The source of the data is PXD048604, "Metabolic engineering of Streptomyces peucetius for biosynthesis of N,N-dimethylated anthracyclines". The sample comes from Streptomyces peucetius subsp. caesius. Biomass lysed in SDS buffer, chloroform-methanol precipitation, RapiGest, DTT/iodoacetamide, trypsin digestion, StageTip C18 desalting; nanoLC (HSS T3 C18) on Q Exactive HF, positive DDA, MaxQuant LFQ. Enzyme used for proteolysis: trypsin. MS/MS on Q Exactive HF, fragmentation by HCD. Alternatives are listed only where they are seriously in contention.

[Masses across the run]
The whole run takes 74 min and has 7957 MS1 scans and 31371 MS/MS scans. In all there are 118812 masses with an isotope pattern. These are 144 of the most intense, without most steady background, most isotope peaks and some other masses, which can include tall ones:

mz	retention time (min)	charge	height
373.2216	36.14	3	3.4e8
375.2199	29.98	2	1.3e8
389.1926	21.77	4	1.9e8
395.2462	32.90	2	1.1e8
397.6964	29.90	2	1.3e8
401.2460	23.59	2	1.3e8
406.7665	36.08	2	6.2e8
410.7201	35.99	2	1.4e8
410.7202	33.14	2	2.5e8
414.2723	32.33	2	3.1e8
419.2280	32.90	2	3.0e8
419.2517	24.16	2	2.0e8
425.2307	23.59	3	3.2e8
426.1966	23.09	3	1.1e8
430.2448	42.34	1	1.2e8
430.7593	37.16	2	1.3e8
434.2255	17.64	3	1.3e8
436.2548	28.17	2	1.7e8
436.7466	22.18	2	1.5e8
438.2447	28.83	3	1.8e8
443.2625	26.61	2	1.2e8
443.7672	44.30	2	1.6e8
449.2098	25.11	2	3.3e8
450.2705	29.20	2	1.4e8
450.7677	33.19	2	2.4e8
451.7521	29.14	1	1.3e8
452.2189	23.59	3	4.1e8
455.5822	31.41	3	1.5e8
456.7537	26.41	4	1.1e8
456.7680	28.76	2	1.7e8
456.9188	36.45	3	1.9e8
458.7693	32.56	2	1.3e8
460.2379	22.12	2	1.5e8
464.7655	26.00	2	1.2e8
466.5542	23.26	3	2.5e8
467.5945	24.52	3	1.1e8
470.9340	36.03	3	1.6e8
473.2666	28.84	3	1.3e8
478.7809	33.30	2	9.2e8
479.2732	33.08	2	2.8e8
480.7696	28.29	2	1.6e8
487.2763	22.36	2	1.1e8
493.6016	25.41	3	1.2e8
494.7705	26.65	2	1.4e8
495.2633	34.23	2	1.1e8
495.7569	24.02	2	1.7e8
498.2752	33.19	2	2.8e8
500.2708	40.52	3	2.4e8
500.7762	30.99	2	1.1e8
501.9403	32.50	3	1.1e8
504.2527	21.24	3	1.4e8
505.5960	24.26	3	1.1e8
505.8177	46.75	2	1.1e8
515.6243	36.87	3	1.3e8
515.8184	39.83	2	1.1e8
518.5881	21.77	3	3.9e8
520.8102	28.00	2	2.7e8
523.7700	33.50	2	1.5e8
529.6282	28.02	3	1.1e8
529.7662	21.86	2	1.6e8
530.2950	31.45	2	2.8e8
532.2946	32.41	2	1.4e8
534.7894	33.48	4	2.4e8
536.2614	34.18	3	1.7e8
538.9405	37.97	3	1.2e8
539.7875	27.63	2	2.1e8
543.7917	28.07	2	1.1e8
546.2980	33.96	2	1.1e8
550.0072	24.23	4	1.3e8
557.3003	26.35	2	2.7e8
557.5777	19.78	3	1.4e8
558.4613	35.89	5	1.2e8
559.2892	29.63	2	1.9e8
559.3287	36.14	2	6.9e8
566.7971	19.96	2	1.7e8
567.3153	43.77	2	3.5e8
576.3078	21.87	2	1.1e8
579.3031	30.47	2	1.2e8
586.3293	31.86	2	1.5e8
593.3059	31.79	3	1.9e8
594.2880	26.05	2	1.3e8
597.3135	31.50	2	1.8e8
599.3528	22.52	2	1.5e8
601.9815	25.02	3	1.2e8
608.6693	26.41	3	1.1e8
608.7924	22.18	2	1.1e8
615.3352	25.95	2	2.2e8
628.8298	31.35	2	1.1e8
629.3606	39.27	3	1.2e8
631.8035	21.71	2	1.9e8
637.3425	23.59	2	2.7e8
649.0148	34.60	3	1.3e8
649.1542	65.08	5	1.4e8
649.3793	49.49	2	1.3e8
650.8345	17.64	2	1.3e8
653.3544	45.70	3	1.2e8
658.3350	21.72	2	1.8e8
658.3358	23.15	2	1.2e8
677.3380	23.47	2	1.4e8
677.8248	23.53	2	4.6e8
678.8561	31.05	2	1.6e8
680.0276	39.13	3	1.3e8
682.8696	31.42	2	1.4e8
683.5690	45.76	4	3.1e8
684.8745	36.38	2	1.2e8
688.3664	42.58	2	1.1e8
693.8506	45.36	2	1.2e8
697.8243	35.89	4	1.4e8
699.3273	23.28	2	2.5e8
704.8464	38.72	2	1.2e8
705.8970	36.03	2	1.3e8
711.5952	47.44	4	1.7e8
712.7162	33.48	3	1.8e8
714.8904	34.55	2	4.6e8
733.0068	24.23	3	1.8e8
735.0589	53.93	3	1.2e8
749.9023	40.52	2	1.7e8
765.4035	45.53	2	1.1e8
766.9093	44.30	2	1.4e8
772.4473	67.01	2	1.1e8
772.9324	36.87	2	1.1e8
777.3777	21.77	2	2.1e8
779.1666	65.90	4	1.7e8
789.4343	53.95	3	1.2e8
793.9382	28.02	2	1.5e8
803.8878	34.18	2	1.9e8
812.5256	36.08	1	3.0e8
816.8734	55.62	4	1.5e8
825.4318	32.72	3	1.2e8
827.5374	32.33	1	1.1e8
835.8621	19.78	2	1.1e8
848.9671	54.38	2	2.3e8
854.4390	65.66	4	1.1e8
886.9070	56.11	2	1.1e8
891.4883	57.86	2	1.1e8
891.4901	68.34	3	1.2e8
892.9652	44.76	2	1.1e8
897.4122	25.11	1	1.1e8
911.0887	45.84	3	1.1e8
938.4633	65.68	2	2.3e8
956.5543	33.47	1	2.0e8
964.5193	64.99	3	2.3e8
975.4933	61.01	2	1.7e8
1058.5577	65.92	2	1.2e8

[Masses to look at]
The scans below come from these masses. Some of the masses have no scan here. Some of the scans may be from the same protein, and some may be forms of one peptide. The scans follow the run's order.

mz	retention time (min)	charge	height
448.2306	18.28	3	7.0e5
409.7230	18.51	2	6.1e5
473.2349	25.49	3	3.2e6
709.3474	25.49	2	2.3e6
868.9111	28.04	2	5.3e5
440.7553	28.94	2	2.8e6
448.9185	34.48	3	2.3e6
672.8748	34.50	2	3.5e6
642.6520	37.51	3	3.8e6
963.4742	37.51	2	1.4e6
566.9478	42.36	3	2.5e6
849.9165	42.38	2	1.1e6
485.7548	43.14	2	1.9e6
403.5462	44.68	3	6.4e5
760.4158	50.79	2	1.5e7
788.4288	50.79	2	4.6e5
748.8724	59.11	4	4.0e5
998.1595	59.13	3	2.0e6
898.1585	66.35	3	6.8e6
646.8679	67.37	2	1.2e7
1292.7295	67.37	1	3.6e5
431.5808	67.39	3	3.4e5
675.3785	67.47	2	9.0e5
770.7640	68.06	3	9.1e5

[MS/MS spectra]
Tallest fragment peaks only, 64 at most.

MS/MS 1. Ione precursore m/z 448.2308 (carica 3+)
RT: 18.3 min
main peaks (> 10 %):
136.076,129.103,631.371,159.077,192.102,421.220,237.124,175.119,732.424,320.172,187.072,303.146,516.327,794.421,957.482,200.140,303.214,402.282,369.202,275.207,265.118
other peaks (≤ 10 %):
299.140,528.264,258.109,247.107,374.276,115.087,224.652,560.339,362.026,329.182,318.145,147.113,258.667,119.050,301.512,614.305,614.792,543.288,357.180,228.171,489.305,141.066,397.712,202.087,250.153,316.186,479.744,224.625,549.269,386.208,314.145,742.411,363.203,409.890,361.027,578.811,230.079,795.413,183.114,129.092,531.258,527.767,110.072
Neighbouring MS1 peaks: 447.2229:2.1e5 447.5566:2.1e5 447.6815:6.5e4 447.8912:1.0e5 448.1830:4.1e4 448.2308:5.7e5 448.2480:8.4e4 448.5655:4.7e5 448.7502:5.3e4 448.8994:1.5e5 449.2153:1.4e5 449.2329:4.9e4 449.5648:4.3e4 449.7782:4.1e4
Fragment annotation: no ion series assigned
Call: unassigned

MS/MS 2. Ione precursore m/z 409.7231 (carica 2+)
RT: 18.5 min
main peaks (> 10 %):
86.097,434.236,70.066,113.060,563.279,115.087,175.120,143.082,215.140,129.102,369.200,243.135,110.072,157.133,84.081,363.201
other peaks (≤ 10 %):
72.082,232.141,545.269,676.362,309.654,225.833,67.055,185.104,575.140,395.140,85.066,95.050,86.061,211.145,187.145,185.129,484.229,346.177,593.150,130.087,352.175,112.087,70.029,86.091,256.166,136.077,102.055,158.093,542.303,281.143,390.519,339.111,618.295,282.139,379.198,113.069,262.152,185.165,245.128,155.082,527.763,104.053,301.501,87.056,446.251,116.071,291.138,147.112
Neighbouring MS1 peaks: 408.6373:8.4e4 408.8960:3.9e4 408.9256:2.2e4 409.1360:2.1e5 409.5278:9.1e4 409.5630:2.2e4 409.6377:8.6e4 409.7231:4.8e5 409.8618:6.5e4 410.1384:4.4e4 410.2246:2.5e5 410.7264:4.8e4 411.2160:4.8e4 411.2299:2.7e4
Fragment annotation:
ion	m/z
y1+ +R	175.120
y2+ +S	262.152
y3+ +T	363.201
y4+ +A	434.236
y5+ +E	563.279
y5++	282.139
y6+ +L	676.362
b2+ +AA	143.082
b3+ +L	256.166
y1-NH3+	158.093
y2-NH3+	245.128
y3-NH3+	346.177
y5-H2O+	545.269
a2+	115.087
internal AL-CO	157.133
internal AL	185.129
internal LE-CO	215.140
internal LE	243.135
imm. L/I	86.097
imm. E	102.055
imm. R-NH3	112.087
Call: AALEATSR
Reliability: 0.99

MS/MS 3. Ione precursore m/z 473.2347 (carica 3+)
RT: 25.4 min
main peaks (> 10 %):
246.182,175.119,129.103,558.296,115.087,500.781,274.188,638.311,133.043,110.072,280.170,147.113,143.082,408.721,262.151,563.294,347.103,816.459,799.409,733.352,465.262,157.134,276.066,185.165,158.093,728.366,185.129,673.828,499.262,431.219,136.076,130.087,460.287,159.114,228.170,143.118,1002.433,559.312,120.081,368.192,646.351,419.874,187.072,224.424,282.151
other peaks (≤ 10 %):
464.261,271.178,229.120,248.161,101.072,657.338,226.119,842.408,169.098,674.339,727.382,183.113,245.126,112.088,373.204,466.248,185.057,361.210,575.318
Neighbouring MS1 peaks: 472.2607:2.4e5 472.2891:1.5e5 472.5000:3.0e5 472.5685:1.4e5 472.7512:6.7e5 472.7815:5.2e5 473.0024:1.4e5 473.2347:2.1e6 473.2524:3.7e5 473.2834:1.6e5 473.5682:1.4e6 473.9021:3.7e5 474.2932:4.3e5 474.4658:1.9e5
Fragment annotation:
ion	m/z
y1+ +R	175.119
y2+ +V	274.188
y4++ +RE	280.170
y6++ +AD	373.204
y7++ +A	408.721
y8++ +L	465.262
y9++ +A	500.781
y10++ +D	558.296
y11++ +C[Carbamidomethyl]	638.311
y12++ +A	673.828
b2+ +AA	143.082
y1-NH3+	158.093
y5-NH3+	657.338
y6-H2O+	727.382
y6-NH3+	728.366
y7-NH3+	799.409
a2+	115.087
internal AL-CO	157.134
internal AL	185.129
internal DA	187.072
internal EV	229.120
internal C[Carbamidomethyl]D	276.066
internal AC[Carbamidomethyl]D	347.103
imm. R-NH3	112.088
imm. C(cam)	133.043
Call: AAC[Carbamidomethyl]DALAADREVR
Reliability: 0.99
Further peaks fit a co-eluting peptide: KGLADTALR (2+), giving y4+ 460.287, y5+ 575.318, y6+ 646.351, y8+ 816.459

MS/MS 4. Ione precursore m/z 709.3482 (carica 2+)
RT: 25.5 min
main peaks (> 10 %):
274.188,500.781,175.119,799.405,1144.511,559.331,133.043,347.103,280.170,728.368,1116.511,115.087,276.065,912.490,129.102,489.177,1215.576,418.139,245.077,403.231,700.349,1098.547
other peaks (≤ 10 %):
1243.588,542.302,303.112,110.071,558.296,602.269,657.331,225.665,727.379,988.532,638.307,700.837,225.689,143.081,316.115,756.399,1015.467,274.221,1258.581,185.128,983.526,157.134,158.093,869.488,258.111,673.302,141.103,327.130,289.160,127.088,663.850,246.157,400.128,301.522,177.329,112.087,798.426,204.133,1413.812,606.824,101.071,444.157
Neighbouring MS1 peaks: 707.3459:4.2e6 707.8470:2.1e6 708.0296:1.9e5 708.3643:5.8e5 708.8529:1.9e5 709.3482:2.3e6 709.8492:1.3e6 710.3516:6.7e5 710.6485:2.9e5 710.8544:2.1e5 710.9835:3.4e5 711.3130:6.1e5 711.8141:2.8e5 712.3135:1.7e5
Same neutral mass as scan 3, in a different charge state and at about the same time. Shared peaks include that scan's b2+, y1+, y2+, y9++, y10++ and y11++.
Fragment annotation:
ion	m/z
y1+ +R	175.119
y2+ +V	274.188
y3+ +E	403.231
y4+ +R	559.331
y9++	500.781
y10++ +D	558.296
y11++ +C[Carbamidomethyl]	638.307
b2+ +AA	143.081
b3+ +C[Carbamidomethyl]	303.112
b4+ +D	418.139
b5+ +A	489.177
b6+ +L	602.269
b7+ +A	673.302
b10+ +ADR	1015.467
b11+ +E	1144.511
b12+ +V	1243.588
y1-NH3+	158.093
y4-NH3+	542.302
y5-NH3+	657.331
y6-H2O+	727.379
y6-NH3+	728.368
y7-H2O+	798.426
y7-NH3+	799.405
y8-NH3+	912.490
y9-NH3+	983.526
y10-NH3+	1098.547
y11-NH3+	1258.581
b4-H2O+	400.128
a2+	115.087
a11+	1116.511
a12+	1215.576
parent-H2O++	700.349
parent-NH3++	700.837
internal AL-CO	157.134
internal AL	185.128
internal AAD	258.111
internal C[Carbamidomethyl]D	276.065
internal AC[Carbamidomethyl]D	347.103
imm. R-NH3	112.087
imm. C(cam)	133.043
Call: AAC[Carbamidomethyl]DALAADREVR
Reliability: 0.99

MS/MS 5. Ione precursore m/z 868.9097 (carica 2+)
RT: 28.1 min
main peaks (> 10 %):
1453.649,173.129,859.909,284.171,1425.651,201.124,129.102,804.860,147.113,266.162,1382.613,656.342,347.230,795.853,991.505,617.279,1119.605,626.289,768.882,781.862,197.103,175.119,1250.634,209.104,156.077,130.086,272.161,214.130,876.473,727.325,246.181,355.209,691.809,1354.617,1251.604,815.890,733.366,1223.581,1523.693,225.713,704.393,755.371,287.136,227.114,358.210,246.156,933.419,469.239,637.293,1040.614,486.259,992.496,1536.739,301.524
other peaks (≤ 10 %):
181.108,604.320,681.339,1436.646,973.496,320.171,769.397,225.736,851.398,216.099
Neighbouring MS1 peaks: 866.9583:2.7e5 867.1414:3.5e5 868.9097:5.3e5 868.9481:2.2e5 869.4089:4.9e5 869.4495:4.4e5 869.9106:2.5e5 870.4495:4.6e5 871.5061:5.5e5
Fragment annotation:
ion	m/z
y1+ +K	147.113
y2+ +H	284.171
y3+ +A	355.209
y13+	1523.693
b2+ +GR	214.130
b11++	626.289
b12+ +M	1382.613
b12++	691.809
b13+ +A	1453.649
b13++	727.325
b14++ +H	795.853
y1-H2O+	129.102
y1-NH3+	130.086
y2-H2O+	266.162
b2-NH3+	197.103
b11-H2O++	617.279
a12+	1354.617
a13+	1425.651
parent-H2O++	859.909
Call: GRPGWHLEC[Carbamidomethyl]SAMAHK
Reliability: 0.75

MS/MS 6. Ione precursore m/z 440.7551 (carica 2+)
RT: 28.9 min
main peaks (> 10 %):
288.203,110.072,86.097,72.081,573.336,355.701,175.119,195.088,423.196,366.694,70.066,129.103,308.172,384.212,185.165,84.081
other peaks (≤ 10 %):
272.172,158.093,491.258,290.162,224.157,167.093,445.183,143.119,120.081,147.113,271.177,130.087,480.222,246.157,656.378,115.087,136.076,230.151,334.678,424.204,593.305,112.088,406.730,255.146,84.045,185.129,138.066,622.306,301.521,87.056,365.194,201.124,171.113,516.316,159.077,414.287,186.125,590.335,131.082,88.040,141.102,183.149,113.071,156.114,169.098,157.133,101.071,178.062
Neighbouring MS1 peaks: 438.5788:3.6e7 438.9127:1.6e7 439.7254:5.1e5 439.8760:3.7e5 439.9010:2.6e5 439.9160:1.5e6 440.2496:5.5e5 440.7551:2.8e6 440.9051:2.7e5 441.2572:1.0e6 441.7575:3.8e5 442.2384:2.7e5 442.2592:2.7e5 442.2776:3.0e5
Fragment annotation:
ion	m/z
y1+ +R	175.119
y2+ +L	288.203
y4+ +LD	516.316
y5+ +G	573.336
y6++ +H	355.701
y7++ +G	384.212
b2+ +LG	171.113
b3+ +H	308.172
b4+ +G	365.194
b6+ +LD	593.305
y1-NH3+	158.093
y2-NH3+	271.177
b3-H2O+	290.162
a2+	143.119
internal GH-CO	167.093
internal GH	195.088
internal HGLD	423.196
imm. L/I	86.097
imm. D	88.040
imm. H	110.072
imm. R-NH3	112.088
Call: LGHGLDLR
Reliability: 0.99

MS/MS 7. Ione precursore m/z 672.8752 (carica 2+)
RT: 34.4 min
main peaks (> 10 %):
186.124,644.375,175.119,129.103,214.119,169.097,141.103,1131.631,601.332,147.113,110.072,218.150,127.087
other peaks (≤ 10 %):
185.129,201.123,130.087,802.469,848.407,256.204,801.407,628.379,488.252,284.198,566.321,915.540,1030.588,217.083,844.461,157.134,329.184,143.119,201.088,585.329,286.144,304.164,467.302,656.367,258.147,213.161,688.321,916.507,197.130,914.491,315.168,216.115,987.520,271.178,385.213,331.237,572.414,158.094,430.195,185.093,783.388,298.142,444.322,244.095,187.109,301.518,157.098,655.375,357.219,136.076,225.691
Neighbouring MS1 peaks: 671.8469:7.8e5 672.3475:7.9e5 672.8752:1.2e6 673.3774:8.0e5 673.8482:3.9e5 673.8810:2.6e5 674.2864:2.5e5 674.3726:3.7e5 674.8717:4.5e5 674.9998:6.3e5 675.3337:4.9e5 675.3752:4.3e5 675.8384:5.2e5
Fragment annotation:
ion	m/z
y1+ +K	147.113
y2+ +A	218.150
y3+ +I	331.237
y4+ +I	444.322
y5+ +K	572.414
y7+ +DD	802.469
y8+ +I	915.540
y9+ +D	1030.588
y10+ +T	1131.631
y10++	566.321
b2+ +NV	214.119
b3+ +T	315.168
b4+ +D	430.195
y1-H2O+	129.103
y1-NH3+	130.087
y2-NH3+	201.123
b3-NH3+	298.142
a2+	186.124
Call: NVTDIDDKIIAK
Reliability: 0.99

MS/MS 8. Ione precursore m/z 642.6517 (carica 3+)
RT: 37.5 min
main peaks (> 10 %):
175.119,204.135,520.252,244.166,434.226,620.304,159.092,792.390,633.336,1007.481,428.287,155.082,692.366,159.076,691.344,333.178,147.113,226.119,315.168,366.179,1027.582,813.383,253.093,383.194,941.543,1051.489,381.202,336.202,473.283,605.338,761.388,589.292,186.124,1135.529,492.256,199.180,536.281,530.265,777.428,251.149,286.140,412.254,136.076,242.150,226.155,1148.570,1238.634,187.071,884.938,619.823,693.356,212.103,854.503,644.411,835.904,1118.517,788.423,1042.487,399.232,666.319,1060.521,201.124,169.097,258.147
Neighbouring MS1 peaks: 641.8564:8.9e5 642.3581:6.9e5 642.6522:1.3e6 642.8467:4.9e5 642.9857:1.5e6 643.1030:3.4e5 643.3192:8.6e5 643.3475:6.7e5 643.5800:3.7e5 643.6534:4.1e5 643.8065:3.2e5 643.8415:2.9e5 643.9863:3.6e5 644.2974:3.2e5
Fragment annotation:
ion	m/z
y1+ +K	147.113
y2+ +G	204.135
y3+ +E	333.178
y4+ +T	434.226
y5+ +W	620.304
y6+ +A	691.344
y7+ +T	792.390
y9+ +SQ	1007.481
y10+ +Q	1135.529
y15++	835.904
b2+ +GT	159.076
y2-H2O+	186.124
y3-H2O+	315.168
y10-NH3+	1118.517
internal GLD	286.140
internal LDH	366.179
internal PGLD	383.194
internal PGLDH	520.252
internal PGLDHI	633.336
imm. W	159.092
Call: GTPGLDHIQSQTAWTEGK
Reliability: 0.99

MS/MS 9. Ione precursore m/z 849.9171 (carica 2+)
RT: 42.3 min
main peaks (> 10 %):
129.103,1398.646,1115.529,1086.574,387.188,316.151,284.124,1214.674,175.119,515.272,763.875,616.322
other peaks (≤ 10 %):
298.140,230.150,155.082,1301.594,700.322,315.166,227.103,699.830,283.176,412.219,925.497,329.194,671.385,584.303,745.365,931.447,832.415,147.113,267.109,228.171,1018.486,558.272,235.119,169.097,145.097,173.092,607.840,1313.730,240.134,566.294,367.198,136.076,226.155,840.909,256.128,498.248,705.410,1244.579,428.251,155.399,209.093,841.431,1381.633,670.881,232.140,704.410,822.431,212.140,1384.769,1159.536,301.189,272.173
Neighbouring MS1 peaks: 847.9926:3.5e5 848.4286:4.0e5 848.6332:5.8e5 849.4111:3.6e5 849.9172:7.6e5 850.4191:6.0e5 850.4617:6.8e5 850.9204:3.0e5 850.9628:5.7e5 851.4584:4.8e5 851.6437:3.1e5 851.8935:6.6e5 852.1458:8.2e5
Fragment annotation:
ion	m/z
y1+ +R	175.119
y2+ +G	232.140
y4+ +PW	515.272
y5+ +T	616.322
y6+ +E	745.365
y7+ +W	931.447
y8+ +S	1018.486
y9+ +P	1115.529
y9++	558.272
y10+ +E	1244.579
y11+ +G	1301.594
y12+ +P	1398.646
y12++	699.830
y13++ +K	763.875
b2+ +AT	173.092
b3+ +K	301.189
b6+ +PGE	584.303
y4-NH3+	498.248
y12-NH3+	1381.633
b2-H2O+	155.082
b3-H2O+	283.176
b6-H2O+	566.294
a2+	145.097
parent-H2O++	840.909
internal PGE	284.124
internal KPGE	412.219
Call: ATKPGEPSWETPWGR
Reliability: 0.99

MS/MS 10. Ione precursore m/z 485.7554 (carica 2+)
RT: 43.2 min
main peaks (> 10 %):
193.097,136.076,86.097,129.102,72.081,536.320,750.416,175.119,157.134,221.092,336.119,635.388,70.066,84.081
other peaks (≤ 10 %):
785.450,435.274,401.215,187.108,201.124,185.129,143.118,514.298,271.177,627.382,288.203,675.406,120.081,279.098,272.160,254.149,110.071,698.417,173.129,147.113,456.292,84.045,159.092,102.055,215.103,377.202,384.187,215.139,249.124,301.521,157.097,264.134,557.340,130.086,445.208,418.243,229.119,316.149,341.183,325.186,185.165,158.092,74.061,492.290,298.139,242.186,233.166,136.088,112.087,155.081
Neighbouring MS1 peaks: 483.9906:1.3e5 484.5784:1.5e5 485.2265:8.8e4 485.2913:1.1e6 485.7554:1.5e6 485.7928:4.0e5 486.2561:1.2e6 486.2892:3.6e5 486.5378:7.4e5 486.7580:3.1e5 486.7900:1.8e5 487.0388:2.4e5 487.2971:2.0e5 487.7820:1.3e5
Fragment annotation:
ion	m/z
y1+ +R	175.119
y2+ +I	288.203
y3+ +F	435.274
y4+ +T	536.320
y5+ +V	635.388
y6+ +D	750.416
b2+ +GY	221.092
b3+ +D	336.119
y1-NH3+	158.092
y2-NH3+	271.177
y3-NH3+	418.243
a2+	193.097
internal VT-CO	173.129
internal DV-CO	187.108
internal VT	201.124
internal DV	215.103
internal TF	249.124
internal YD	279.098
internal DVT-H2O	298.139
internal DVT	316.149
imm. V	72.081
imm. T	74.061
imm. L/I	86.097
imm. R-NH3	112.087
imm. F	120.081
imm. Y	136.076
Call: GYDVTFIR
Reliability: 0.99

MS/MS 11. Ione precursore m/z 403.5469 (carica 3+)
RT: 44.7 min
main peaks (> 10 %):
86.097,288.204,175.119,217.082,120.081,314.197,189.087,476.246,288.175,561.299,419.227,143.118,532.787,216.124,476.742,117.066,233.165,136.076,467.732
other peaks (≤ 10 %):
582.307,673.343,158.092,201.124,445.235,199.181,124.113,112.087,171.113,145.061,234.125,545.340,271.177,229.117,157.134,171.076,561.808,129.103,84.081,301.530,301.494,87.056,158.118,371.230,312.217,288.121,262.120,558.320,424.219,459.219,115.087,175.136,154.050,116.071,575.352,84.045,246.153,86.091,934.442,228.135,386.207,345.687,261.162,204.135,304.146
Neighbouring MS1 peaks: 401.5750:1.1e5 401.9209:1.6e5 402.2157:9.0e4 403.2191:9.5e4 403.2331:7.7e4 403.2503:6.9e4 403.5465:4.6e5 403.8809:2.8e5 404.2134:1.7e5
Fragment annotation:
ion	m/z
y1+ +R	175.119
y4++ +IMR	288.175
y5++ +D	345.687
y6++ +F	419.227
y7++ +N	476.246
y8++ +L	532.787
y9++ +G	561.299
b2+ +SG	145.061
y1-NH3+	158.092
y2-NH3+	314.197
y3-NH3+	445.235
y4-NH3+	558.320
y5-NH3+	673.343
y7-NH3++	467.732
a2+	117.066
internal GL-CO	143.118
internal GL	171.113
internal DI-CO	201.124
internal LN	228.135
internal DI	229.117
internal NF-CO	234.125
internal NF	262.120
imm. L/I	86.097
imm. N	87.056
imm. R-NH3	112.087
imm. F	120.081
Call: SGLNFDIMRR
Reliability: 0.99

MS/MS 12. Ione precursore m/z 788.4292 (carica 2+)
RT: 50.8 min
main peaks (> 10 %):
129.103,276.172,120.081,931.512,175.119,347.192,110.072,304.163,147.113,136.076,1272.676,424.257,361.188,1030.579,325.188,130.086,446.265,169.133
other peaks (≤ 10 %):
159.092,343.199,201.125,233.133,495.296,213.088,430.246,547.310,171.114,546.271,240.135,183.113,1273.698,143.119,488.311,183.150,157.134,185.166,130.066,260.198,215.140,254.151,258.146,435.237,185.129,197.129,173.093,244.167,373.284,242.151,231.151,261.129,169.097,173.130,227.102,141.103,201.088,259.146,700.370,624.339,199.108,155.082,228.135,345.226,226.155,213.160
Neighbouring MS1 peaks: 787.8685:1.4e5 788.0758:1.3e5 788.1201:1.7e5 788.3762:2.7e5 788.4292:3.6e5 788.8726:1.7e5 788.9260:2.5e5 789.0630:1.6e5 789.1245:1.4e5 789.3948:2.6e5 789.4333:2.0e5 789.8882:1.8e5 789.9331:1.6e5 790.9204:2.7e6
Fragment annotation:
ion	m/z
y1+ +K	147.113
y2+ +L	260.198
y3+ +L	373.284
y4+ +D	488.311
y9+	931.512
y10+ +V	1030.579
y13+ +GGQ	1272.676
b2+ +[Carbamidomethyl]-VF	304.163
b3+ +G	361.188
b5+ +GQ	546.271
y1-NH3+	130.086
a1+	129.103
a2+	276.172
internal TV-CO	173.130
internal TV-H2O	183.113
internal TV	201.125
internal QV	228.135
imm. F	120.081
Call: [Carbamidomethyl]-VFGGQVGGETVDLLK
Reliability: 0.40

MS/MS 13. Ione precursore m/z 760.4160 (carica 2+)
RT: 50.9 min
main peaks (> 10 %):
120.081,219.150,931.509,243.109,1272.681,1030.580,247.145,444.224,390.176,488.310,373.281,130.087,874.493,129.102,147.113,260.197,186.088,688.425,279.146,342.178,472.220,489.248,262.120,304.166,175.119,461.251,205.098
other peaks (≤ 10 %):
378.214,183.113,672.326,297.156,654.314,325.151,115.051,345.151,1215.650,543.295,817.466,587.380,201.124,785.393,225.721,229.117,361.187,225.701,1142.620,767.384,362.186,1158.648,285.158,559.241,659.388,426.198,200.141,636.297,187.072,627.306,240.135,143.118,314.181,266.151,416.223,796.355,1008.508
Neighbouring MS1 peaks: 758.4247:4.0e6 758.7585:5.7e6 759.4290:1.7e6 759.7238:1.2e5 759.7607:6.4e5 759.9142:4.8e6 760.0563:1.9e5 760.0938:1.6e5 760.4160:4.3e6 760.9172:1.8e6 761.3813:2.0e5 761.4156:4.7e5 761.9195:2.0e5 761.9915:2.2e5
Fragment annotation:
ion	m/z
y1+ +K	147.113
y2+ +L	260.197
y3+ +L	373.281
y4+ +D	488.310
y5+ +V	587.380
y6+ +T	688.425
y7+ +E	817.466
y8+ +G	874.493
y9+ +G	931.509
y10+ +V	1030.580
y11+ +Q	1158.648
y12+ +G	1215.650
y13+ +G	1272.681
b2+ +VF	247.145
b3+ +G	304.166
b4+ +G	361.187
b5+ +Q	489.248
y1-H2O+	129.102
y1-NH3+	130.087
b5-NH3+	472.220
a2+	219.150
a5+	461.251
internal GG	115.051
internal TV-H2O	183.113
internal GQ	186.088
internal GE	187.072
internal TV	201.124
internal FG	205.098
internal DL	229.117
internal GGQ	243.109
internal FGG	262.120
internal GQV	285.158
internal GGQV	342.178
internal FGGQ	390.176
imm. F	120.081
Call: VFGGQVGGETVDLLK isolated at M+1
Reliability: 0.99

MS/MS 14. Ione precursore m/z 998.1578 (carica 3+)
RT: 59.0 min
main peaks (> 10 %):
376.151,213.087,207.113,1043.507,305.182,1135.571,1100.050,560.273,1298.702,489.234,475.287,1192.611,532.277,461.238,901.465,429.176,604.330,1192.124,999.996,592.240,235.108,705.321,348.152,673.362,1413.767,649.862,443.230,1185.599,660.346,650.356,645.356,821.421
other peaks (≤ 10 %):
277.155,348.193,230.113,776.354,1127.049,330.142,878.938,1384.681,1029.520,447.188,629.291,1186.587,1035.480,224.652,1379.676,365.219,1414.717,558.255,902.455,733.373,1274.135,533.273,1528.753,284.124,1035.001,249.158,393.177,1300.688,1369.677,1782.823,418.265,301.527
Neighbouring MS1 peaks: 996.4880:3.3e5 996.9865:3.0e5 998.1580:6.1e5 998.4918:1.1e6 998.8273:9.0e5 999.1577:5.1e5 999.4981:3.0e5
Fragment annotation:
ion	m/z
y3+ +TGK	305.182
y4+ +I	418.265
y5+ +G	475.287
y6+ +E	604.330
y7+ +E	733.373
y9+ +PA	901.465
y10+ +Q	1029.520
y12+ +LR	1298.702
y12++	649.862
y14+ +DD	1528.753
y15++ +I	821.421
y16++ +D	878.938
y18++ +NQ	999.996
y19++ +S	1043.507
y20++ +L	1100.050
y21++ +A	1135.571
y22++ +L	1192.124
y25++ +PDY	1379.676
b2+ +SF	235.108
b4+ +PD	447.188
y19-NH3++	1035.001
y21-NH3++	1127.049
b4-H2O+	429.176
b5-H2O+	592.240
b6-H2O+	705.321
b7-H2O+	776.354
a2+	207.113
internal PD	213.087
internal YL-CO	249.158
internal YL	277.155
internal SNQ	330.142
internal YLA	348.193
internal PDY	376.151
internal PDYL	489.234
internal PDYLA	560.273
Call: SFPDYLALSNQDIDDLRQPAEEGITGK
Reliability: 0.99

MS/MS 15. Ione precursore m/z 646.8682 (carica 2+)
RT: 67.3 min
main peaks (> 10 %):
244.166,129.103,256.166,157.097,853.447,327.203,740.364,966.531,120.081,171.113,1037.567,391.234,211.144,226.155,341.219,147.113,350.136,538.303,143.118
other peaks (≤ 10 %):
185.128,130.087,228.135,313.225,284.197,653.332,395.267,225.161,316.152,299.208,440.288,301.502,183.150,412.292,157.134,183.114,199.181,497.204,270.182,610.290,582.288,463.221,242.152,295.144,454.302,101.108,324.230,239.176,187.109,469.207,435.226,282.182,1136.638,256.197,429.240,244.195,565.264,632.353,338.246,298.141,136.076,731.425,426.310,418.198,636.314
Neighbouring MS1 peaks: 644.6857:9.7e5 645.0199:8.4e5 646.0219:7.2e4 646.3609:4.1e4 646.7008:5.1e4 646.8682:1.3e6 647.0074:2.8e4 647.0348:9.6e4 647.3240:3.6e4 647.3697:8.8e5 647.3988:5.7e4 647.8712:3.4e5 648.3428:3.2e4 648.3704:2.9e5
Fragment annotation:
ion	m/z
y1+ +K	147.113
y2+ +P	244.166
y3+ +F	391.234
y4+ +F	538.303
y5+ +D	653.332
y6+ +S	740.364
y7+ +L	853.447
y8+ +L	966.531
y9+ +A	1037.567
y10+ +V	1136.638
b2+ +GV	157.097
b3+ +V	256.166
b4+ +A	327.203
b5+ +L	440.288
y1-NH3+	130.087
y2-H2O+	226.155
a2+	129.103
a4+	299.208
a5+	412.292
internal VA-CO	143.118
internal AL-CO	157.134
internal VA	171.113
internal AL	185.128
internal VVA	270.182
internal VAL	284.197
internal FF	295.144
internal LSD-H2O	298.141
internal LSD	316.152
internal SDF	350.136
internal LSDF	463.221
internal SDFF	497.204
imm. K	101.108
imm. F	120.081
Call: GVVALLSDFFPK
Reliability: 0.99

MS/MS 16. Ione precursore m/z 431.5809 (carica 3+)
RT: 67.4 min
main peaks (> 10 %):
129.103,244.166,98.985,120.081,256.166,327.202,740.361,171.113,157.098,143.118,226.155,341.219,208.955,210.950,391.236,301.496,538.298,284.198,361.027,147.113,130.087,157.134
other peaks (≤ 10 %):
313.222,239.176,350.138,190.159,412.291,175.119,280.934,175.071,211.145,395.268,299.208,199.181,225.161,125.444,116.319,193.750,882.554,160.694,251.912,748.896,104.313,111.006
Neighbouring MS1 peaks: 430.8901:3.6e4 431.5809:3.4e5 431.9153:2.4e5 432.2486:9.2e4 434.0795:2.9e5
Same neutral mass as scan 15, at another charge and at about the same time. Shared peaks include scan 15's b2+, b3+, b4+, y1+, y2+, y3+, y4+ and y6+.
Fragment annotation:
ion	m/z
y1+ +K	147.113
y2+ +P	244.166
y3+ +F	391.236
y4+ +F	538.298
y6+ +SD	740.361
b2+ +GV	157.098
b3+ +V	256.166
b4+ +A	327.202
y1-NH3+	130.087
y2-H2O+	226.155
a2+	129.103
a4+	299.208
internal VA-CO	143.118
internal VA	171.113
internal VAL	284.198
imm. F	120.081
Call: GVVALLSDFFPK
Reliability: 0.99

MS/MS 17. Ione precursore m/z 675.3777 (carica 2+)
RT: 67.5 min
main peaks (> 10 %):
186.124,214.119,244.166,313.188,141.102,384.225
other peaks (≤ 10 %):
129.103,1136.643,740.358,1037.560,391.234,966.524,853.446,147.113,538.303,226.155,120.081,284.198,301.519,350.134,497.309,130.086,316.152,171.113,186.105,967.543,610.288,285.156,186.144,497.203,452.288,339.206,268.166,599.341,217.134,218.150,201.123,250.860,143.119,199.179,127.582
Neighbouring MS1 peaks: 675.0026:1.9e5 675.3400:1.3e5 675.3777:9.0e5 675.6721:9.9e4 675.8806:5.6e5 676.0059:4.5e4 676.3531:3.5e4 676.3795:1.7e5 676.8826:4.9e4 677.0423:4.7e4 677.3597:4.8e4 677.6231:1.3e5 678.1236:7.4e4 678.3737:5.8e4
Against scan 15, this peptide measures about 57.02 Da heavier. Shared peaks include that scan's y2+, y3+, y4+, y6+, y7+, y8+, y9+ and y10+. Moved by the same mass: scan 15's b2+ to 214.119, b3+ to 313.188, b4+ to 384.225, b5+ to 497.309.
Fragment annotation:
ion	m/z
y1+ +K	147.113
y2+ +P	244.166
y3+ +F	391.234
y4+ +F	538.303
y6+ +SD	740.358
y7+ +L	853.446
y8+ +L	966.524
y9+ +A	1037.560
y10+ +V	1136.643
b2+ +[Carbamidomethyl]-GV	214.119
b3+ +V	313.188
b4+ +A	384.225
b5+ +L	497.309
y1-H2O+	129.103
y1-NH3+	130.086
y2-H2O+	226.155
a2+	186.124
internal VA-CO	143.119
internal VA	171.113
internal LS	201.123
internal VAL	284.198
internal LSD	316.152
internal SDF	350.134
internal SDFF	497.203
imm. F	120.081
Call: [Carbamidomethyl]-GVVALLSDFFPK
Reliability: 0.75

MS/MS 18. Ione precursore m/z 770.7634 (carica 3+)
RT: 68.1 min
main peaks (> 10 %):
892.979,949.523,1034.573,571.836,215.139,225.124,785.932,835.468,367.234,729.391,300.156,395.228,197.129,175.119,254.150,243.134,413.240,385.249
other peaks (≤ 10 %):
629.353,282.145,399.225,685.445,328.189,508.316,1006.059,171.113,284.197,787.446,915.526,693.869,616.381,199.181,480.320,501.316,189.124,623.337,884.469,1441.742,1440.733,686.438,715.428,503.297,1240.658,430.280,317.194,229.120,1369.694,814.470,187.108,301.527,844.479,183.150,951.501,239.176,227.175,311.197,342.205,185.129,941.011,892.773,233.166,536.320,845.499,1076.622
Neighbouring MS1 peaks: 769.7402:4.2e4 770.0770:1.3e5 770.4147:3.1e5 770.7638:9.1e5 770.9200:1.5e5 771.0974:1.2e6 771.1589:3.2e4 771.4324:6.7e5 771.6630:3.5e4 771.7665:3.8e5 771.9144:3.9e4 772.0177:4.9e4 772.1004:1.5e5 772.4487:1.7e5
Fragment annotation: no ion series assigned
Call: unknown

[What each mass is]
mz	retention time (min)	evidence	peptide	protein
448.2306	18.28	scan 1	unknown	-
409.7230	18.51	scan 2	AALEATSR	fabI
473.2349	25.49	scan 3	AAC[Carbamidomethyl]DALAADREVR	Enoyl-CoA hydratase-related protein (A0ABY6IAN0)
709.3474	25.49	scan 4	AAC[Carbamidomethyl]DALAADREVR	Enoyl-CoA hydratase-related protein (A0ABY6IAN0)
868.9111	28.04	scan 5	GRPGWHLEC[Carbamidomethyl]SAMAHK (uncertain)	cysS, if the peptide is right
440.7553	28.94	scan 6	LGHGLDLR	Enoyl-CoA hydratase-related protein (A0ABY6IAN0)
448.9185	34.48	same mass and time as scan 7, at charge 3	NVTDIDDKIIAK	cysS
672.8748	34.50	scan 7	NVTDIDDKIIAK	cysS
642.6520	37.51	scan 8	GTPGLDHIQSQTAWTEGK	-
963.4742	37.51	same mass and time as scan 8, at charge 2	GTPGLDHIQSQTAWTEGK	-
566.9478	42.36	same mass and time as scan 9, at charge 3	ATKPGEPSWETPWGR	cysS
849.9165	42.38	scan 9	ATKPGEPSWETPWGR	cysS
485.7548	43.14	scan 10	GYDVTFIR	cysS
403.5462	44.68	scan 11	SGLNFDIMRR	cysS
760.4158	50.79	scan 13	VFGGQVGGETVDLLK isolated at M+1	-
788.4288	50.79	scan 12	[Carbamidomethyl]-VFGGQVGGETVDLLK (only a guess)	-
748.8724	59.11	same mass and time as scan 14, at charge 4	SFPDYLALSNQDIDDLRQPAEEGITGK	cysS
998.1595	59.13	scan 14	SFPDYLALSNQDIDDLRQPAEEGITGK	cysS
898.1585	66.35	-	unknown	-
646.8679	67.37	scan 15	GVVALLSDFFPK	fabI
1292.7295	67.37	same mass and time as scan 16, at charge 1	GVVALLSDFFPK	fabI
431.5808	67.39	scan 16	GVVALLSDFFPK	fabI
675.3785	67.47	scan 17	[Carbamidomethyl]-GVVALLSDFFPK (uncertain)	fabI, if the peptide is right
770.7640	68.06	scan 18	unknown	-

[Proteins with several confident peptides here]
- Scans 2, 15 and 16: 2 peptides of Enoyl-[acyl-carrier-protein] reductase [NADH] (fabI, A0ABY6I3I3). These scans cover residues 162-169 and 227-238 of its 255 residues. Scan 17 may belong here too.
- Scans 3, 4 and 6: 2 peptides of Enoyl-CoA hydratase-related protein (OGH68_23095, A0ABY6IAN0). These scans cover residues 46-58 and 222-229 of its 266 residues.
- Scans 7, 9, 10, 11 and 14: 5 peptides of Cysteine--tRNA ligase (cysS, A0ABY6I7I7). These scans cover residues 44-53, 59-78, 148-174 and 185-199 of its 465 residues. Scan 5 may belong here too.